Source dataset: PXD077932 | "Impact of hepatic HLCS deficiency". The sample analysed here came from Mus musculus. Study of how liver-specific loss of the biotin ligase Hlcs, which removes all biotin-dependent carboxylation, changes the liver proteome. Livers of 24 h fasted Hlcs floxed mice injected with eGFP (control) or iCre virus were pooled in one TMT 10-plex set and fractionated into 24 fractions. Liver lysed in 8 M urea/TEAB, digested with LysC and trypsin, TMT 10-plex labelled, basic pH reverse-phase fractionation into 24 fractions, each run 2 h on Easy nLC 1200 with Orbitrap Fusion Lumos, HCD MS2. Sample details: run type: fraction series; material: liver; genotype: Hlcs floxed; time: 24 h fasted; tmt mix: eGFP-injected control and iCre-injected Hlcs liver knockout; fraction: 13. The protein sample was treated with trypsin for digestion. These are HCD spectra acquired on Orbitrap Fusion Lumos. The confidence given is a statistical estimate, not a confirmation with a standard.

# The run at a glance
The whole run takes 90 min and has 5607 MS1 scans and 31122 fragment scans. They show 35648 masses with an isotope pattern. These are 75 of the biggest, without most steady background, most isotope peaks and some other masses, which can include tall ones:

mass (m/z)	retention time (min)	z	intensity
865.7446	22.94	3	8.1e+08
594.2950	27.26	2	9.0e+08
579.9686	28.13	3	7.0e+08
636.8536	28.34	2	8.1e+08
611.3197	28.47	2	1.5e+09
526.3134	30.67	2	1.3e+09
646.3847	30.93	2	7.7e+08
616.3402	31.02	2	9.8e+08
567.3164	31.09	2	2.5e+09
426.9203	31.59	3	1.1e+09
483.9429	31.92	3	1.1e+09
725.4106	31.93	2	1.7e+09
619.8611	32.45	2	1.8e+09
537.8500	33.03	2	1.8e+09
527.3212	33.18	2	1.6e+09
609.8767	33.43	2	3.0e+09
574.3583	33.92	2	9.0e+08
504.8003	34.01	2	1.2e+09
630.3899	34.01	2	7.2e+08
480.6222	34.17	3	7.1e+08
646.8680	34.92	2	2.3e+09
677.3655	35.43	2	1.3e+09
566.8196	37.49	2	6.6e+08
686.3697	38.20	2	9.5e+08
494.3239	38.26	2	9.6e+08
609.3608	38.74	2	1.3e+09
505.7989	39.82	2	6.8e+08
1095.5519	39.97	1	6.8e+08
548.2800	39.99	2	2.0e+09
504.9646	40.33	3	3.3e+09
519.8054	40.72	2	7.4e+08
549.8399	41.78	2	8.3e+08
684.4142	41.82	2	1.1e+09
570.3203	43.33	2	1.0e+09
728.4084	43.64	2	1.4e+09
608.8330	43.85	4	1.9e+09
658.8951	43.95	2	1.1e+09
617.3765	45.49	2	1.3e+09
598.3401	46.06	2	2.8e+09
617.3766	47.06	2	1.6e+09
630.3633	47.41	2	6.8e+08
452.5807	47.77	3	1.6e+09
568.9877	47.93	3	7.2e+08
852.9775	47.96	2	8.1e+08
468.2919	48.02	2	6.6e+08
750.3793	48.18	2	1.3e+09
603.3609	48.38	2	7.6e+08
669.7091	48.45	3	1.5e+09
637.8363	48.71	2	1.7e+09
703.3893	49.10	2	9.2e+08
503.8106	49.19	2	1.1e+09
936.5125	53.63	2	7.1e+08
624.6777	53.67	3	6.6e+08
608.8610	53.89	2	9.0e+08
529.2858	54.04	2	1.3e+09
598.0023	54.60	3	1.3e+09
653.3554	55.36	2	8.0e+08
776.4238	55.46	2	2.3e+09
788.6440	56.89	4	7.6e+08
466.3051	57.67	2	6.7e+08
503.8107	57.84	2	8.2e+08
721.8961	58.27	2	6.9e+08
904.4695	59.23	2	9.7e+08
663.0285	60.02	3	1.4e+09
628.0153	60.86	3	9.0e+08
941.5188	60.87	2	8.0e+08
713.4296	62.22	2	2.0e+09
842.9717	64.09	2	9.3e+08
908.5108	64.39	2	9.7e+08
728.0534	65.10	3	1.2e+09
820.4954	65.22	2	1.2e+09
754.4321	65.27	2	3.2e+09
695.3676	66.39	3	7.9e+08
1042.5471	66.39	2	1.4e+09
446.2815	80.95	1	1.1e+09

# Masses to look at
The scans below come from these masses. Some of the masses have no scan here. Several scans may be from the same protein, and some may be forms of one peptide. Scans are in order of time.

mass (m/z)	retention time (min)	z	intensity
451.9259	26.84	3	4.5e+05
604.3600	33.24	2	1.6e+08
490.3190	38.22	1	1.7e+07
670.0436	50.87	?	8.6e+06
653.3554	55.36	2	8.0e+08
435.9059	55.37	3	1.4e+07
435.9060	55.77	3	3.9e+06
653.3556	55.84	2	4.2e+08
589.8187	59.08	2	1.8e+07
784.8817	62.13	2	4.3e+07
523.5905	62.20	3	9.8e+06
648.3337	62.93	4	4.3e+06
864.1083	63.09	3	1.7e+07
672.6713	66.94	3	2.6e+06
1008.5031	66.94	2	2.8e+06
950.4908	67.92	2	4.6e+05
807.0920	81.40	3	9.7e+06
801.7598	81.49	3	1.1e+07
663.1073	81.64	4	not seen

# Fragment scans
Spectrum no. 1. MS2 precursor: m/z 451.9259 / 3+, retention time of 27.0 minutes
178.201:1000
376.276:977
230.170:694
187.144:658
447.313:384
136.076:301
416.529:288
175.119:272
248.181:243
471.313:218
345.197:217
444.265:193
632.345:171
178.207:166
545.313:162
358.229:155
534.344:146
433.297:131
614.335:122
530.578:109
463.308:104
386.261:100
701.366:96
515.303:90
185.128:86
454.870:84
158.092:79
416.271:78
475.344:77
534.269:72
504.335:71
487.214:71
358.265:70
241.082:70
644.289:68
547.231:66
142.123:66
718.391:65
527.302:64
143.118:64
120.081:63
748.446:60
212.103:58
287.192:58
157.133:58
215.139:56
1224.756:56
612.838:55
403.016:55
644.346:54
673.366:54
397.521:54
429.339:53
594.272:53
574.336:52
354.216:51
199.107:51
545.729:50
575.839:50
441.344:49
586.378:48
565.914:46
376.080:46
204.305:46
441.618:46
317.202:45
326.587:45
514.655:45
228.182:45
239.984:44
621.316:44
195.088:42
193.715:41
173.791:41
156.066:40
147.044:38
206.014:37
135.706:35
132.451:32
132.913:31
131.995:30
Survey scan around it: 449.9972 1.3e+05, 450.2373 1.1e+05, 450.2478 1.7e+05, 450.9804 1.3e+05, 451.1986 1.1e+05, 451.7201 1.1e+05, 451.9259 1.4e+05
Proposed peptides:
1) (tmt)-DVTSSTSAK(tmt) - high, 99%
What each peak is:
mz,ion
230.170,tag ion
317.202,a1+
345.197,b1+
358.265,y1-H2O+
376.276,y1+
416.271,a2+
444.265,b2+
447.313,y2+
527.302,b3-H2O+
534.344,y3+
545.313,b3+
614.335,b4-H2O+
632.345,b4+
701.366,b5-H2O+

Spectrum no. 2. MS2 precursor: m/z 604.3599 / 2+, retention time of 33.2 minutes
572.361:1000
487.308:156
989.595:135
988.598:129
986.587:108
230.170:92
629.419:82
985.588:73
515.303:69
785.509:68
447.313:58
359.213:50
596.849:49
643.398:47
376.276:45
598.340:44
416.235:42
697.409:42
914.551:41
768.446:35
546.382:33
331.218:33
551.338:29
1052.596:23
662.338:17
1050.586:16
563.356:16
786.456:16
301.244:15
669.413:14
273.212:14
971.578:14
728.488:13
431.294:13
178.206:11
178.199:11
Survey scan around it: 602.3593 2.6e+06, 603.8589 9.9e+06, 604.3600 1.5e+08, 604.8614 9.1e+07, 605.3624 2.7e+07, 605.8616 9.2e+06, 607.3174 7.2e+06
Proposed peptides:
1) (tmt)-EGVM(ox)VAK(tmt) - high, 99%
What each peak is:
mz,ion
230.170,tag ion
331.218,a1+
359.213,b1+
376.276,y1+
416.235,b2+
447.313,y2+
487.308,a3+
515.303,b3+
546.382,y3+
572.361,precursor-CH4SO++
598.340,b4-CH4SO+
629.419,y4-CH4SO+
662.338,b4+
697.409,b5-CH4SO+
728.488,y5-CH4SO+
768.446,b6-CH4SO+
785.509,y6-CH4SO+

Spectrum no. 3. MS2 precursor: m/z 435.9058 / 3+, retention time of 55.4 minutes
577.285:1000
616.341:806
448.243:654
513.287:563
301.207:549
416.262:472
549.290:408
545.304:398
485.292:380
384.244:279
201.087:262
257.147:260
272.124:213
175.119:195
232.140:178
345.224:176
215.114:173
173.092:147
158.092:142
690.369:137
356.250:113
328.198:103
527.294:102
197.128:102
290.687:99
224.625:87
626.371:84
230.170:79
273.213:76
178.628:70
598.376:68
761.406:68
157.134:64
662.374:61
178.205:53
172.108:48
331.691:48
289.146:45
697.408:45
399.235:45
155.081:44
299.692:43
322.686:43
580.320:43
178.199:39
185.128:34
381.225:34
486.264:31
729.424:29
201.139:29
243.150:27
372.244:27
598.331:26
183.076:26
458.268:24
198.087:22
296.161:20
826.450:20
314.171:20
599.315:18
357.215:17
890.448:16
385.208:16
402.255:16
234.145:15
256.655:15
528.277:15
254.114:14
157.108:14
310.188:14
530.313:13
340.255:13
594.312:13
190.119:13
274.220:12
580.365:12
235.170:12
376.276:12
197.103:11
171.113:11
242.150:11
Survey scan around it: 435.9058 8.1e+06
Proposed peptides:
1) (tmt)-AM(ox)EIAEALGR - high, 99%
What each peak is:
mz,ion
157.108,y1-H2O+
157.134,int(IA-CO)
158.092,y1-NH3+
171.113,int(LG)
173.092,int(AE-CO)
175.119,y1+
183.076,int(AE-H2O)
185.128,int(IA)
201.087,int(AE)
215.114,y2-NH3+
230.170,tag ion
232.140,y2+
242.150,int(ALG)
254.114,int(AEA-H2O)
272.124,int(AEA)
273.213,a1+
296.161,int(EIA-H2O)
301.207,b1+
314.171,int(EIA)
328.198,y3-NH3+
345.224,y3+
384.244,b2-CH4SO+
385.208,int(IAEA)
399.235,y4-NH3+
416.262,y4+
448.243,b2+
513.287,b3-CH4SO+
527.294,y5-H2O+
528.277,y5-NH3+
545.304,y5+
549.290,a3+
577.285,b3+
598.331,y6-H2O+
599.315,y6-NH3+
616.341,y6+
626.371,b4-CH4SO+
662.374,a4+
690.369,b4+
697.408,b5-CH4SO+
729.424,y7+
761.406,b5+
826.450,b6-CH4SO+
890.448,b6+

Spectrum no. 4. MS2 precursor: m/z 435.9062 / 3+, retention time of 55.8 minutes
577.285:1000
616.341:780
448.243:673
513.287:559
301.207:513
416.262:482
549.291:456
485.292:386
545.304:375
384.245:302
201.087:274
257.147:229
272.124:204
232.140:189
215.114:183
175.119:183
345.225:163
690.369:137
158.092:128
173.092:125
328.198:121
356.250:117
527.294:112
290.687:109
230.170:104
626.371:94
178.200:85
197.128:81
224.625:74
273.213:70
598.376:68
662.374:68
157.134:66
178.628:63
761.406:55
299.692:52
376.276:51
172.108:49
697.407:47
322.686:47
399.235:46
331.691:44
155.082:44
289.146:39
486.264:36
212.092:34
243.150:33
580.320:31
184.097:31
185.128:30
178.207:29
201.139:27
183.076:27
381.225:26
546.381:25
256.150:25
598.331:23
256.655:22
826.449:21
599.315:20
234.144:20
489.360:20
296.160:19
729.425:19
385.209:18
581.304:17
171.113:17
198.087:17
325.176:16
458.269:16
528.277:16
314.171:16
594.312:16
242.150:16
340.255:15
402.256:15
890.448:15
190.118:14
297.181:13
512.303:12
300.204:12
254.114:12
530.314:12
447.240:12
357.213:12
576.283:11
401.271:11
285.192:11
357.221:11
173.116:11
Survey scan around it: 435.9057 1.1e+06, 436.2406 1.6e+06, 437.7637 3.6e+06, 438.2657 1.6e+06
Same precursor as scan 3 and at about the same time. Recurring here: that scan's b6+, y1+, y2+, y3+, y4+, y5+, y6+ and y7+.
Proposed peptides:
1) (tmt)-AM(ox)EIAEALGR - high, 99%
What each peak is:
mz,ion
157.134,int(IA-CO)
158.092,y1-NH3+
171.113,int(LG)
173.092,int(AE-CO)
173.116,y3++
175.119,y1+
183.076,int(AE-H2O)
185.128,int(IA)
201.087,int(AE)
215.114,y2-NH3+
230.170,tag ion
232.140,y2+
242.150,int(ALG)
254.114,int(AEA-H2O)
272.124,int(AEA)
273.213,a1+
296.160,int(EIA-H2O)
301.207,b1+
314.171,int(EIA)
328.198,y3-NH3+
345.225,y3+
384.245,b2-CH4SO+
385.209,int(IAEA)
399.235,y4-NH3+
416.262,y4+
448.243,b2+
513.287,b3-CH4SO+
527.294,y5-H2O+
528.277,y5-NH3+
545.304,y5+
549.291,a3+
577.285,b3+
598.331,y6-H2O+
599.315,y6-NH3+
616.341,y6+
626.371,b4-CH4SO+
662.374,a4+
690.369,b4+
697.407,b5-CH4SO+
729.425,y7+
761.406,b5+
826.449,b6-CH4SO+
890.448,b6+

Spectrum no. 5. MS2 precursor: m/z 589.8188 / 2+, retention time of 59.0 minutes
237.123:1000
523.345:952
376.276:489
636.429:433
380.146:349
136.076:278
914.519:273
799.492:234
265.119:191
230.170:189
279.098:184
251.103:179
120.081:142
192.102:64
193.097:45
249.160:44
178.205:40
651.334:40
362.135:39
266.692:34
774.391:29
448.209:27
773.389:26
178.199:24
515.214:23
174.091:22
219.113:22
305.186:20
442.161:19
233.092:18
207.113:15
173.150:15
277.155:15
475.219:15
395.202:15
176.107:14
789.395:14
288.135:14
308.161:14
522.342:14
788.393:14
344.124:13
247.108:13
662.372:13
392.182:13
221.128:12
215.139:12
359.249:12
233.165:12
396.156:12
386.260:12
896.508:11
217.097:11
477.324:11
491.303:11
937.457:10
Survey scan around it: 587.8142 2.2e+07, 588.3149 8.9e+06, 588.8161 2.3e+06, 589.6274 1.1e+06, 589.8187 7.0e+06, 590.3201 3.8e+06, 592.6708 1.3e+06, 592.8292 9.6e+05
Proposed peptides:
1) TYDYLFK(tmt) - high, 98%
What each peak is:
mz,ion
120.081,immonium F
136.076,immonium Y
230.170,tag ion
237.123,a2+
247.108,b2-H2O+
249.160,int(YL-CO)
251.103,int(YD-CO)
265.119,b2+
277.155,int(YL)
279.098,int(YD)
359.249,y1-NH3+
362.135,b3-H2O+
376.276,y1+
380.146,b3+
392.182,int(DYL)
442.161,int(YDY)
523.345,y2+
636.429,y3+
799.492,y4+
896.508,y5-H2O+
914.519,y5+

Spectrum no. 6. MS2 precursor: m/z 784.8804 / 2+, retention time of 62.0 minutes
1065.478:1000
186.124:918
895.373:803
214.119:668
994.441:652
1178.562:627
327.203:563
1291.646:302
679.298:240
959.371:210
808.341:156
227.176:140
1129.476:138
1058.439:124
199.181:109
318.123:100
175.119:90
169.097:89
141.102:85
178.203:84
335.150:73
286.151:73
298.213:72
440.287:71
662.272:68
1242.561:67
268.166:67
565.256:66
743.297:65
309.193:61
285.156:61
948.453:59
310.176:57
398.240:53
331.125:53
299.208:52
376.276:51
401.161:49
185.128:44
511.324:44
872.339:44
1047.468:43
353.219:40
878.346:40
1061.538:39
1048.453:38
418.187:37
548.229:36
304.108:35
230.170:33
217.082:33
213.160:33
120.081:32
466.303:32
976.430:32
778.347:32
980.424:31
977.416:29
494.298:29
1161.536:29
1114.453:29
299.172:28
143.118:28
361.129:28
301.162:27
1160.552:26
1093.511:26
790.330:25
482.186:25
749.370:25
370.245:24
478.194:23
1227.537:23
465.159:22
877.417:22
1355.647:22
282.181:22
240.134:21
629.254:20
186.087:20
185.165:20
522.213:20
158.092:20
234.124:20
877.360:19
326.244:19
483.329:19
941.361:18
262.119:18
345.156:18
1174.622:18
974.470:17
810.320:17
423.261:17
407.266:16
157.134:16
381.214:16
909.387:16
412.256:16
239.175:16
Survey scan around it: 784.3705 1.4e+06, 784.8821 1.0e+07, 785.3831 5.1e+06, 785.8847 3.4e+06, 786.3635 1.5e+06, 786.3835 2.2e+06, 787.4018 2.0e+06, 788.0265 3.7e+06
Proposed peptides:
1) NVLLAVSENFM(ox)C(cam)R - high, 99%
What each peak is:
mz,ion
120.081,immonium F
158.092,y1-NH3+
175.119,y1+
186.124,a2+
214.119,b2+
298.213,int(LLA)
299.208,a3+
309.193,b3-H2O+
310.176,b3-NH3+
318.123,y2-NH3+
326.244,int(VLL)
327.203,b3+
331.125,int(SEN)
335.150,y2+
418.187,y3-CH4SO+
423.261,b4-NH3+
440.287,b4+
465.159,y3-NH3+
478.194,int(SENF)
482.186,y3+
483.329,a5+
494.298,b5-NH3+
511.324,b5+
565.256,y4-CH4SO+
629.254,y4+
679.298,y5-CH4SO+
743.297,y5+
808.341,y6-CH4SO+
872.339,y6+
895.373,y7-CH4SO+
941.361,y7-H2O+
959.371,y7+
994.441,y8-CH4SO+
1058.439,y8+
1065.478,y9-CH4SO+
1129.476,y9+
1178.562,y10-CH4SO+
1242.561,y10+
1291.646,y11-CH4SO+
1355.647,y11+

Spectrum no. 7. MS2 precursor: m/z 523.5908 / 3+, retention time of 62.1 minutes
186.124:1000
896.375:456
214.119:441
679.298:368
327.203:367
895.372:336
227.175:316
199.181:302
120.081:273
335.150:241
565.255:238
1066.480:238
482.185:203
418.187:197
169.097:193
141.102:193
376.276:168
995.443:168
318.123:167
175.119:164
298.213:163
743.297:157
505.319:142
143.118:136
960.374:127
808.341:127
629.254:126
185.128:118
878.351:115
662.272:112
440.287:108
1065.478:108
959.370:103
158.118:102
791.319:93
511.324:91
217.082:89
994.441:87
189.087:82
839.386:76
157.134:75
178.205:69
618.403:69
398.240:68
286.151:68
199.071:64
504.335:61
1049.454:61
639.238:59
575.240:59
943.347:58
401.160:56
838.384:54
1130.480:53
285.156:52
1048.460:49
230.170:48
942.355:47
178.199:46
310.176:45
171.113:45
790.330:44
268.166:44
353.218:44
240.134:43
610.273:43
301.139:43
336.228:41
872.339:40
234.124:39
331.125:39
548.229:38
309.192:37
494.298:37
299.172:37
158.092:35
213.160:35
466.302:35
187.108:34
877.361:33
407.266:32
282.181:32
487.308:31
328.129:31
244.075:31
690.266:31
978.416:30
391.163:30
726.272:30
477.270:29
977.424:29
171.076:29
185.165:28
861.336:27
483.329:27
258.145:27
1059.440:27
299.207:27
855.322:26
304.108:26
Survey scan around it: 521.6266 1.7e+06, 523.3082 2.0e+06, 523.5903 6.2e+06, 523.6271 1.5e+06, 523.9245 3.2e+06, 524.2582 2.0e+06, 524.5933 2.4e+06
The same neutral mass as scan 6, at another charge and at about the same time. The peaks in common include that scan's b5+, y1+, y2+, y3+, y4+, y5+, y6+ and y7+.
Proposed peptides:
1) NVLLAVSENFM(ox)C(cam)R - high, 99%
What each peak is:
mz,ion
120.081,immonium F
158.092,y1-NH3+
175.119,y1+
186.124,a2+
214.119,b2+
240.134,int(AVS-H2O)
258.145,int(AVS)
298.213,int(LLA)
299.207,a3+
309.192,b3-H2O+
310.176,b3-NH3+
318.123,y2-NH3+
327.203,b3+
331.125,int(SEN)
335.150,y2+
391.163,int(ENF)
418.187,y3-CH4SO+
440.287,b4+
482.185,y3+
483.329,a5+
494.298,b5-NH3+
511.324,b5+
565.255,y4-CH4SO+
629.254,y4+
679.298,y5-CH4SO+
726.272,y5-NH3+
743.297,y5+
808.341,y6-CH4SO+
872.339,y6+
895.372,y7-CH4SO+
959.370,y7+
994.441,y8-CH4SO+
1065.478,y9-CH4SO+

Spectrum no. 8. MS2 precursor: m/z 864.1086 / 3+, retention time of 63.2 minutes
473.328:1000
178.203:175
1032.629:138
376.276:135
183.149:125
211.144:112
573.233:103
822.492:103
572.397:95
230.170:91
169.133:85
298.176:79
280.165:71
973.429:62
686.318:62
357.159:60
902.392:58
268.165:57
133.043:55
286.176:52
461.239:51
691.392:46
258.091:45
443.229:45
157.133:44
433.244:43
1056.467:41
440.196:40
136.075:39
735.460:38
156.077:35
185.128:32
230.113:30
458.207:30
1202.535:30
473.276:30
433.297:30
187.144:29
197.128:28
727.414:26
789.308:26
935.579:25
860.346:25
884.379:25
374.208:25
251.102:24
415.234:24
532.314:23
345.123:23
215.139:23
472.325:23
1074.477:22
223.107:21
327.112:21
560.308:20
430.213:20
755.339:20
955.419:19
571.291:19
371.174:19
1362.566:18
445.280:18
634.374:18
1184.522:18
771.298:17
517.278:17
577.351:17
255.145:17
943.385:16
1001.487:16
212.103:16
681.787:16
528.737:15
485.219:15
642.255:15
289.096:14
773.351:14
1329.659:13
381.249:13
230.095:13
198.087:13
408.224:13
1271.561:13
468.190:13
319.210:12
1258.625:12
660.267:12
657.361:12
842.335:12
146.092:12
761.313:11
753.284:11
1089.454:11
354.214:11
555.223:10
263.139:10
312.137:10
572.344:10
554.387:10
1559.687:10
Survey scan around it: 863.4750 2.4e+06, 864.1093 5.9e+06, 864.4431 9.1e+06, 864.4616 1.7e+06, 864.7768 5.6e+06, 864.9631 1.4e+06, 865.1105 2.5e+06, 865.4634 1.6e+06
Proposed peptides:
1) LPC(cam)SLDSEATQC(cam)PVPLSYVPK(tmt) - high, 99%
What each peak is:
mz,ion
133.043,immonium C(cam)
136.075,immonium Y
169.133,int(PV-CO)
183.149,a2+
197.128,int(PV)
211.144,b2+
212.103,int(TQ-H2O)
223.107,int(SY-CO)
230.095,int(PC(cam)-CO)
230.113,int(TQ)
230.170,tag ion
251.102,int(SY)
258.091,int(PC(cam))
263.139,int(YV)
280.165,int(PLS-H2O)
289.096,int(QC(cam))
298.176,int(PLS)
327.112,int(PC(cam)S-H2O)
345.123,int(PC(cam)S)
357.159,int(C(cam)PV)
371.174,b3+
376.276,y1+
430.213,a4+
440.196,b4-H2O+
458.207,b4+
461.239,int(PLSY)
473.328,y2+
485.219,int(QC(cam)PV)
554.387,y3-H2O+
560.308,int(PLSYV)
571.291,b5+
572.397,y3+
573.233,int(PC(cam)SLD)
657.361,int(PVPLSY)
660.267,int(PC(cam)SLDS)
686.318,b6+
735.460,y4+
755.339,b7-H2O+
773.351,b7+
822.492,y5+
884.379,b8-H2O+
902.392,b8+
935.579,y6+
955.419,b9-H2O+
973.429,b9+
1032.629,y7+
1056.467,b10-H2O+
1074.477,b10+
1184.522,b11-H2O+
1202.535,b11+
1362.566,b12+

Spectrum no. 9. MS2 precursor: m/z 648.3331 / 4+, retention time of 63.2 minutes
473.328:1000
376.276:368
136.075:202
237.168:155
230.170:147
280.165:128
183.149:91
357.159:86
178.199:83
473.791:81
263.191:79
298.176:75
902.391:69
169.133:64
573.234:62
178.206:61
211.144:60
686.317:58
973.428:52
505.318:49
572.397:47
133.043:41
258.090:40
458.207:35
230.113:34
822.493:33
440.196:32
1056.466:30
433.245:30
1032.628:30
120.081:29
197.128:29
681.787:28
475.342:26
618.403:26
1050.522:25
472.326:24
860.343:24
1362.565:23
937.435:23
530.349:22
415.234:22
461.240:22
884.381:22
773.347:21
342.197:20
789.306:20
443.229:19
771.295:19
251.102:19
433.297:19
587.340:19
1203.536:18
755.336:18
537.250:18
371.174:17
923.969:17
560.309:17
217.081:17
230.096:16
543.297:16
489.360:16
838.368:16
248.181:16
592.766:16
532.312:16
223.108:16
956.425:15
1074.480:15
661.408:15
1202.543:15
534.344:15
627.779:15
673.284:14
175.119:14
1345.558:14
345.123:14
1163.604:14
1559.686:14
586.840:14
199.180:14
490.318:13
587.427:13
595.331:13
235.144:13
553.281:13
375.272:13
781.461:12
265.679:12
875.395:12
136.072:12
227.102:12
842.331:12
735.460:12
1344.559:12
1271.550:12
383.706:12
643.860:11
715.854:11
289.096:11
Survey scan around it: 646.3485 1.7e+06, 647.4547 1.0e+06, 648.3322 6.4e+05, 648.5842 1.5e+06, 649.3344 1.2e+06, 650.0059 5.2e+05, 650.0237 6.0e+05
Same neutral mass as scan 8, in a different charge state and at about the same time. The peaks in common include scan 8's b11+, b12+, y1+, y2+, y3+, y4+, y5+ and y7+.
Proposed peptides:
1) LPC(cam)SLDSEATQC(cam)PVPLSYVPK(tmt) - high, 99%
What each peak is:
mz,ion
133.043,immonium C(cam)
136.075,immonium Y
169.133,int(PV-CO)
183.149,a2+
197.128,int(PV)
211.144,b2+
217.081,int(SE)
223.108,int(SY-CO)
230.096,int(PC(cam)-CO)
230.113,int(TQ)
230.170,tag ion
237.168,y2++
251.102,int(SY)
258.090,int(PC(cam))
280.165,int(PLS-H2O)
289.096,int(QC(cam))
298.176,int(PLS)
345.123,int(PC(cam)S)
357.159,int(C(cam)PV)
371.174,b3+
376.276,y1+
440.196,b4-H2O+
458.207,b4+
461.240,int(PLSY)
473.328,y2+
553.281,b5-H2O+
560.309,int(PLSYV)
572.397,y3+
573.234,int(PC(cam)SLD)
686.317,b6+
735.460,y4+
755.336,b7-H2O+
773.347,b7+
822.493,y5+
884.381,b8-H2O+
902.391,b8+
973.428,b9+
1032.628,y7+
1056.466,b10-H2O+
1074.480,b10+
1202.543,b11+
1203.536,b11+ isotope
1344.559,b12-H2O+
1345.558,b12-H2O+ isotope
1362.565,b12+

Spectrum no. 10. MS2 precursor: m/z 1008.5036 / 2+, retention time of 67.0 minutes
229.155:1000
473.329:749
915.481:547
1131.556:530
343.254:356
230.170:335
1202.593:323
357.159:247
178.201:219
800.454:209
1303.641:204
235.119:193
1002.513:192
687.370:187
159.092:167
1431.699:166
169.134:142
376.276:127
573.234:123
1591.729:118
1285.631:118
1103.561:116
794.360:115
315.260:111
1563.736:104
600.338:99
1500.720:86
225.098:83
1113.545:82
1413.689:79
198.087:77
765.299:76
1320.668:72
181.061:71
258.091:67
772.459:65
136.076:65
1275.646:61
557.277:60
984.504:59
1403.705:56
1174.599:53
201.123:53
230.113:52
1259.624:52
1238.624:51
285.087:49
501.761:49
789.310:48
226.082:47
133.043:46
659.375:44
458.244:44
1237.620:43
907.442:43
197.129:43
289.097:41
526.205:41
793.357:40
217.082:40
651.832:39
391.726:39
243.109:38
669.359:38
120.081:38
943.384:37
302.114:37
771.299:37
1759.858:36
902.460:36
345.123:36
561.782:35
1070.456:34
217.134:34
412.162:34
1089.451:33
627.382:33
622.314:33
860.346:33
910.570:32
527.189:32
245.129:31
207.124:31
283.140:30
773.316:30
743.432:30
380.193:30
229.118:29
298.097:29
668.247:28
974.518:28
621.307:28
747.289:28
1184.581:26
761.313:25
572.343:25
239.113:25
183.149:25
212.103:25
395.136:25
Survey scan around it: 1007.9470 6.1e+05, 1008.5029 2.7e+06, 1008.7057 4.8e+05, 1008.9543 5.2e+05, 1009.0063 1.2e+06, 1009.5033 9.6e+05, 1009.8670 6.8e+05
Proposed peptides:
1) (tmt)-LPC(cam)SLDSEATQC(cam)PVPL - high, 99%
What each peak is:
mz,ion
133.043,immonium C(cam)
169.134,int(PV-CO)
197.129,int(PV)
201.123,int(SL)
212.103,int(TQ-H2O)
217.082,int(SE)
229.118,int(LD)
229.155,y2+
230.113,int(TQ)
230.170,tag ion
258.091,int(PC(cam))
289.097,int(QC(cam))
315.260,a1+
343.254,b1+
345.123,int(PC(cam)S)
357.159,int(C(cam)PV)
572.343,a3+
573.234,int(PC(cam)SLD)
600.338,b3+
659.375,a4+
669.359,b4-H2O+
687.370,b4+
772.459,a5+
800.454,b5+
915.481,b6+
974.518,a7+
984.504,b7-H2O+
1002.513,b7+
1103.561,a8+
1113.545,b8-H2O+
1131.556,b8+
1174.599,a9+
1184.581,b9-H2O+
1202.593,b9+
1275.646,a10+
1285.631,b10-H2O+
1303.641,b10+
1403.705,a11+
1413.689,b11-H2O+
1431.699,b11+
1563.736,a12+
1591.729,b12+

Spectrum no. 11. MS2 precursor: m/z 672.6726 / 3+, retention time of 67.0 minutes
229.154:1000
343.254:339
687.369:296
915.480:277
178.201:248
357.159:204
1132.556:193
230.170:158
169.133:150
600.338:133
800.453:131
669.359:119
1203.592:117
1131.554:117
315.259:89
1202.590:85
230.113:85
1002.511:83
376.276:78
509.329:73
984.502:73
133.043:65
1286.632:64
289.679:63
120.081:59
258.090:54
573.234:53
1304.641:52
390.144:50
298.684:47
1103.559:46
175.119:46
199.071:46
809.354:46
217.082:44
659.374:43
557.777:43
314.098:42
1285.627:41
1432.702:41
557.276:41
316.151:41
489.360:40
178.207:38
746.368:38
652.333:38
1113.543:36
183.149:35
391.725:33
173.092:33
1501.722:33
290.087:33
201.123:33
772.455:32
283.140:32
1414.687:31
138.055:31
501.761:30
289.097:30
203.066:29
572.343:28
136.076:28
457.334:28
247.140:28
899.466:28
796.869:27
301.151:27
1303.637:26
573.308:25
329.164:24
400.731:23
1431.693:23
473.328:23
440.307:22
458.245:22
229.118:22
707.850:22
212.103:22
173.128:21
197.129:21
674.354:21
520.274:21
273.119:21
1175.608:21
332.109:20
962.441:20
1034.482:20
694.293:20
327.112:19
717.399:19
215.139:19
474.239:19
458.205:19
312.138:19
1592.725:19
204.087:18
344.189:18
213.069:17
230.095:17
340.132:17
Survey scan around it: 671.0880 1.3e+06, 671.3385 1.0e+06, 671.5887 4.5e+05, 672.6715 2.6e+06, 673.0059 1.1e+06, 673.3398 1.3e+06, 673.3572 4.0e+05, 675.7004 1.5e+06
Same neutral mass as scan 10, in a different charge state and at about the same time. Shared peaks include scan 10's b5+, b6+, b7+, b8+, b9+, b10+, b11+ and y2+.
Proposed peptides:
1) (tmt)-LPC(cam)SLDSEATQC(cam)PVPL - high, 99%
What each peak is:
mz,ion
133.043,immonium C(cam)
169.133,int(PV-CO)
173.092,int(AT)
173.128,int(SL-CO)
197.129,int(PV)
199.071,int(SE-H2O)
201.123,int(SL)
203.066,int(DS)
212.103,int(TQ-H2O)
217.082,int(SE)
229.118,int(LD)
229.154,y2+
230.095,int(PC(cam)-CO)
230.113,int(TQ)
230.170,tag ion
258.090,int(PC(cam))
283.140,int(ATQ-H2O)
289.097,int(QC(cam))
301.151,int(ATQ)
314.098,int(DSE-H2O)
315.259,a1+
316.151,int(SLD)
332.109,int(DSE)
343.254,b1+
357.159,int(C(cam)PV)
390.144,int(TQC(cam))
440.307,b2+
458.205,int(PC(cam)SL)
572.343,a3+
573.234,int(PC(cam)SLD)
600.338,b3+
659.374,a4+
669.359,b4-H2O+
687.369,b4+
772.455,a5+
800.453,b5+
915.480,b6+
984.502,b7-H2O+
1002.511,b7+
1103.559,a8+
1113.543,b8-H2O+
1131.554,b8+
1202.590,b9+
1203.592,b9+ isotope
1285.627,b10-H2O+
1286.632,b10-H2O+ isotope
1303.637,b10+
1431.693,b11+

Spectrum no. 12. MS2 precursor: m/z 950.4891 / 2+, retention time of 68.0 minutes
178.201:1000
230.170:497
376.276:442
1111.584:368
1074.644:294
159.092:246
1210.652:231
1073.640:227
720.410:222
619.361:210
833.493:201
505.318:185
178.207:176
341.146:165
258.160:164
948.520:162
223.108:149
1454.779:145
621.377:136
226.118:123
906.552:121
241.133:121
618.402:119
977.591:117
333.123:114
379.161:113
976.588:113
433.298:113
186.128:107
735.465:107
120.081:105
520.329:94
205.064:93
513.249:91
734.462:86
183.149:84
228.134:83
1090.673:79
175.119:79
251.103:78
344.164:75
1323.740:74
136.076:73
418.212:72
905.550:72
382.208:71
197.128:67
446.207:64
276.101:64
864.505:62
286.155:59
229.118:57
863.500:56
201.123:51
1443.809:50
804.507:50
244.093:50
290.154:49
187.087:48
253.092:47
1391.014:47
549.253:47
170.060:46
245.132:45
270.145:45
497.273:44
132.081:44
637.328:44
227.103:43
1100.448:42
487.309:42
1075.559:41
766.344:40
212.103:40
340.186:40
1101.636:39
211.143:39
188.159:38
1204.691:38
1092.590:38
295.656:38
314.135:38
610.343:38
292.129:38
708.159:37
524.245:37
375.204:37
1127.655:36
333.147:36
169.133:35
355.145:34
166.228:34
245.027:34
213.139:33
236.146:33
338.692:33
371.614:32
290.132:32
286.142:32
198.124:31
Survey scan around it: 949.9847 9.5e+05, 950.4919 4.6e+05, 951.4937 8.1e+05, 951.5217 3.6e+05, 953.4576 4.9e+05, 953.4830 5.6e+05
Proposed peptides:
1) GAM(ox)GIMLVYDITNEK(tmt) - high, 99%
What each peak is:
mz,ion
136.076,immonium Y
212.103,b3-CH4SO+
230.170,tag ion
276.101,b3+
333.123,b4+
376.276,y1+
382.208,b5-CH4SO+
418.212,a5+
446.207,b5+
487.309,y2-H2O+
505.318,y2+
513.249,b6-CH4SO+
619.361,y3+
720.410,y4+
833.493,y5+
948.520,y6+
1111.584,y7+
1210.652,y8+
1323.740,y9+
1454.779,y10+

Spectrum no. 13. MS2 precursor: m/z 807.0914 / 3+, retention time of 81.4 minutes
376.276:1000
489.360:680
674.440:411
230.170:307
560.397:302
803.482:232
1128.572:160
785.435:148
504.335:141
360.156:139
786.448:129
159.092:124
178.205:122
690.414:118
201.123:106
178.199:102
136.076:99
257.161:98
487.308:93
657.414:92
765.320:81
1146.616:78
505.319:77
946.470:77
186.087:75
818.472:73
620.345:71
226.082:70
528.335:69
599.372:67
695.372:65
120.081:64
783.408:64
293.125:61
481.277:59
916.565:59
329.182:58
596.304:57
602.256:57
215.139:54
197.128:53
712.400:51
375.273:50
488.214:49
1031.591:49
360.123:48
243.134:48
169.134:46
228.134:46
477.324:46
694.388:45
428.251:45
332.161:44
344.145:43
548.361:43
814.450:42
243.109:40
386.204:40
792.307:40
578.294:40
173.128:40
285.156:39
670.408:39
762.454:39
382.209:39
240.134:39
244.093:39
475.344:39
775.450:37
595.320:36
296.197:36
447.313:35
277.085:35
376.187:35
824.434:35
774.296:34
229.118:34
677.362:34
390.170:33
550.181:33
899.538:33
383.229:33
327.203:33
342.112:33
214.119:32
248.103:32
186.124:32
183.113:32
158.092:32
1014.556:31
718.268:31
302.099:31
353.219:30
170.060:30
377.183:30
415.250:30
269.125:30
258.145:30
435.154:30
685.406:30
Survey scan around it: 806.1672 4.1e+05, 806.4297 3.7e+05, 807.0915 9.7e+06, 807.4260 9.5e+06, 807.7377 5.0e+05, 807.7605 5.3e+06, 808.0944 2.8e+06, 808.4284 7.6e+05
Proposed peptides:
1) GAGVTLNVLEM(ox)TADDLENALK(tmt) - high, 99%
What each peak is:
mz,ion
158.092,a3+
173.128,int(VT-CO)
183.113,int(VT-H2O)
186.087,b3+
186.124,int(NV-CO)
197.128,int(TL-H2O)
201.123,int(VT)
214.119,int(NV)
215.139,int(TL)
226.082,int(EN-H2O)
228.134,int(LN)
229.118,int(DL)
230.170,tag ion
240.134,int(GVT-H2O)
243.134,int(LE)
244.093,int(EN)
257.161,a4+
258.145,int(GVT)
277.085,int(EM(ox))
285.156,b4+
302.099,int(ADD)
327.203,int(LNV)
329.182,int(TLN)
344.145,int(DDL)
376.276,y1+
386.204,b5+
390.170,int(LEM(ox))
428.251,int(VTLN)
435.154,int(M(ox)TAD)
481.277,b6-H2O+
489.360,y2+
560.397,y3+
595.320,b7-H2O+
596.304,b7-NH3+
657.414,y4-NH3+
674.440,y4+
694.388,b8-H2O+
695.372,b8-NH3+
712.400,b8+
786.448,y5-NH3+
803.482,y5+
899.538,y6-NH3+
916.565,y6+
1031.591,y7+
1146.616,y8+

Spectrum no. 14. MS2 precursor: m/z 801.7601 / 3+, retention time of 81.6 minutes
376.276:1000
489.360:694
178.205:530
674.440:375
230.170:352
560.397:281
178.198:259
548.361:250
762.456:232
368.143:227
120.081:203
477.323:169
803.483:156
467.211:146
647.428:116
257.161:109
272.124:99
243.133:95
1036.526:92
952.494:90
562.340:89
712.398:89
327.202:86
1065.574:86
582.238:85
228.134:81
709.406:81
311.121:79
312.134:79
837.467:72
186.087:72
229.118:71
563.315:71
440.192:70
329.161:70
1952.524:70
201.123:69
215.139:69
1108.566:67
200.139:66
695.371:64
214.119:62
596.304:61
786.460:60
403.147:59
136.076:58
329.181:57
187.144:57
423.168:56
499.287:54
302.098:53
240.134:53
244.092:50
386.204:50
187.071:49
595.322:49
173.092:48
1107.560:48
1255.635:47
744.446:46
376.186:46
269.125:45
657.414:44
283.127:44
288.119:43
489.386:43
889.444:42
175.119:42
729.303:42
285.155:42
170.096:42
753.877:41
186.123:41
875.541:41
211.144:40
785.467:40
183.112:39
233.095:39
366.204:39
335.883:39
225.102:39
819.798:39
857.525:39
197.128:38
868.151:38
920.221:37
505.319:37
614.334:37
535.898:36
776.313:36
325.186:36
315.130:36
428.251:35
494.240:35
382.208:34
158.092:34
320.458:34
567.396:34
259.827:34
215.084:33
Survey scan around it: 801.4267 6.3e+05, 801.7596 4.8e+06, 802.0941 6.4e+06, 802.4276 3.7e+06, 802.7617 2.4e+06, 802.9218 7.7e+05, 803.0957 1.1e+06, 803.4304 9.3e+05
Against scan 13, the neutral mass is about 15.99 Da lighter. Shared peaks include scan 13's b4+, b5+, b8+, y1+, y2+, y3+, y4+ and y5+.
Proposed peptides:
1) GAGVTLNVLEMTADDLENALK(tmt) - high, 99%
What each peak is:
mz,ion
158.092,a3+
186.087,b3+
228.134,int(AGV)
230.170,tag ion
257.161,a4+
285.155,b4+
288.119,int(TAD)
302.098,int(ADD)
315.130,int(ENA)
327.202,int(LNV)
329.181,int(TLN)
376.276,y1+
386.204,b5+
403.147,int(TADD)
428.251,int(VTLN)
489.360,y2+
499.287,b6+
560.397,y3+
595.322,b7-H2O+
596.304,b7-NH3+
657.414,y4-NH3+
674.440,y4+
695.371,b8-NH3+
712.398,b8+
785.467,y5-H2O+
786.460,y5-NH3+
803.483,y5+

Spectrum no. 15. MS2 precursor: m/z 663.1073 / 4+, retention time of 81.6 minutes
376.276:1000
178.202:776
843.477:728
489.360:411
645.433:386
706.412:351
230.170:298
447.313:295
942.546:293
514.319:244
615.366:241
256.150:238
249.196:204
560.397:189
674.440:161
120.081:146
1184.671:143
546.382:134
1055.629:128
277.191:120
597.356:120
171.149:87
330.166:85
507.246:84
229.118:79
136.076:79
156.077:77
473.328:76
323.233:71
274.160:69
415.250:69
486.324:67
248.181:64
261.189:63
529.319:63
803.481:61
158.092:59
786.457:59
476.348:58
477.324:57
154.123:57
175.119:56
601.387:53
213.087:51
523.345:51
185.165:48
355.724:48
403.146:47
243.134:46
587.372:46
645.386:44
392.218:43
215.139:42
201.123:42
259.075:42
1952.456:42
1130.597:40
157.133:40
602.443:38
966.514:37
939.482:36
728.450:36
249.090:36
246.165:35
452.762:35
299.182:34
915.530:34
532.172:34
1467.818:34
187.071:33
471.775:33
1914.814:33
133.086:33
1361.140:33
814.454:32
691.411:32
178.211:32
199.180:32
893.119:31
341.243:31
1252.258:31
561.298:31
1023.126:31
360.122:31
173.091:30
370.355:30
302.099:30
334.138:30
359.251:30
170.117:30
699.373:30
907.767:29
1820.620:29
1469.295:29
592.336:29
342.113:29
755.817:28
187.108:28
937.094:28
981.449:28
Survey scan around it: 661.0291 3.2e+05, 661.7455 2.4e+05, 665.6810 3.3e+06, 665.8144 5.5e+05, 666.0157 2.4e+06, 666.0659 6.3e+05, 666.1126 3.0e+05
Relative to scan 13, this peptide measures about 230.15 Da heavier. Recurring here: that scan's y1+, y2+, y3+, y4+ and y5+. Shifted by that mass: scan 13's b8+ to 942.546.
Proposed peptides:
1) (tmt)-GAGVTLN(deam)VLEM(ox)TADDLENALK(tmt) - high, 99%
What each peak is:
mz,ion
230.170,tag ion
302.099,int(ADD)
330.166,int(TLN(deam))
359.251,y1-NH3+
376.276,y1+
403.146,int(TADD)
415.250,b3+
486.324,a4+
489.360,y2+
514.319,b4+
560.397,y3+
587.372,a5+
597.356,b5-H2O+
615.366,b5+
674.440,y4+
728.450,b6+
786.457,y5-NH3+
803.481,y5+
843.477,b7+
942.546,b8+
1055.629,b9+
1184.671,b10+

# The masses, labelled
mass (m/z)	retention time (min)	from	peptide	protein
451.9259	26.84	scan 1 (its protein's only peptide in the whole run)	(tmt)-DVTSSTSAK(tmt)	UPF0688 protein C1orf174 homolog (Q80WR5) (rests on one peptide)
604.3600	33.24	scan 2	(tmt)-EGVM(ox)VAK(tmt)	Rps10 (or a close relative)
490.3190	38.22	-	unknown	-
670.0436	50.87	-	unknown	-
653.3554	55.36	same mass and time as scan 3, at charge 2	(tmt)-AM(ox)EIAEALGR	Ugt1a1 (or a close relative)
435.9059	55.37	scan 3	(tmt)-AM(ox)EIAEALGR	Ugt1a1 (or a close relative)
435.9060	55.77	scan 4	(tmt)-AM(ox)EIAEALGR	Ugt1a1 (or a close relative)
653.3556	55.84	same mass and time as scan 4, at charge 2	(tmt)-AM(ox)EIAEALGR	Ugt1a1 (or a close relative)
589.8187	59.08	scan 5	TYDYLFK(tmt)	Rab8a (or a close relative)
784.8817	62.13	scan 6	NVLLAVSENFM(ox)C(cam)R	Ugt1a1
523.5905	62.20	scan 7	NVLLAVSENFM(ox)C(cam)R	Ugt1a1
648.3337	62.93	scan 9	LPC(cam)SLDSEATQC(cam)PVPLSYVPK(tmt)	Ugt1a1
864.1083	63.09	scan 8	LPC(cam)SLDSEATQC(cam)PVPLSYVPK(tmt)	Ugt1a1
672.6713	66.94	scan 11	(tmt)-LPC(cam)SLDSEATQC(cam)PVPL	Ugt1a1
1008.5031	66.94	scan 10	(tmt)-LPC(cam)SLDSEATQC(cam)PVPL	Ugt1a1
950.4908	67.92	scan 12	GAM(ox)GIMLVYDITNEK(tmt)	Rab8a (or a close relative)
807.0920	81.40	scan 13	GAGVTLNVLEM(ox)TADDLENALK(tmt)	Ugt1a1 (or a close relative)
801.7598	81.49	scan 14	GAGVTLNVLEMTADDLENALK(tmt)	Ugt1a1 (or a close relative)
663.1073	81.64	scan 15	(tmt)-GAGVTLN(deam)VLEM(ox)TADDLENALK(tmt)	Ugt1a1 (or a close relative)

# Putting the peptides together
- Scans 3, 4, 6, 7, 8, 9, 10, 11, 13, 14 and 15: 5 peptides of UDP-glucuronosyltransferase 1A1 (Ugt1a1, Q63886). These scans cover residues 177-197, 214-226, 321-330 and 410-430 of its 535 residues. 2 of the peptides could also come from a close relative.
- Scans 5 and 12: 2 peptides of Ras-related protein Rab-8A (Rab8a, P55258). These scans cover residues 4-10 and 80-94 of its 207 residues. Each could also come from a close relative.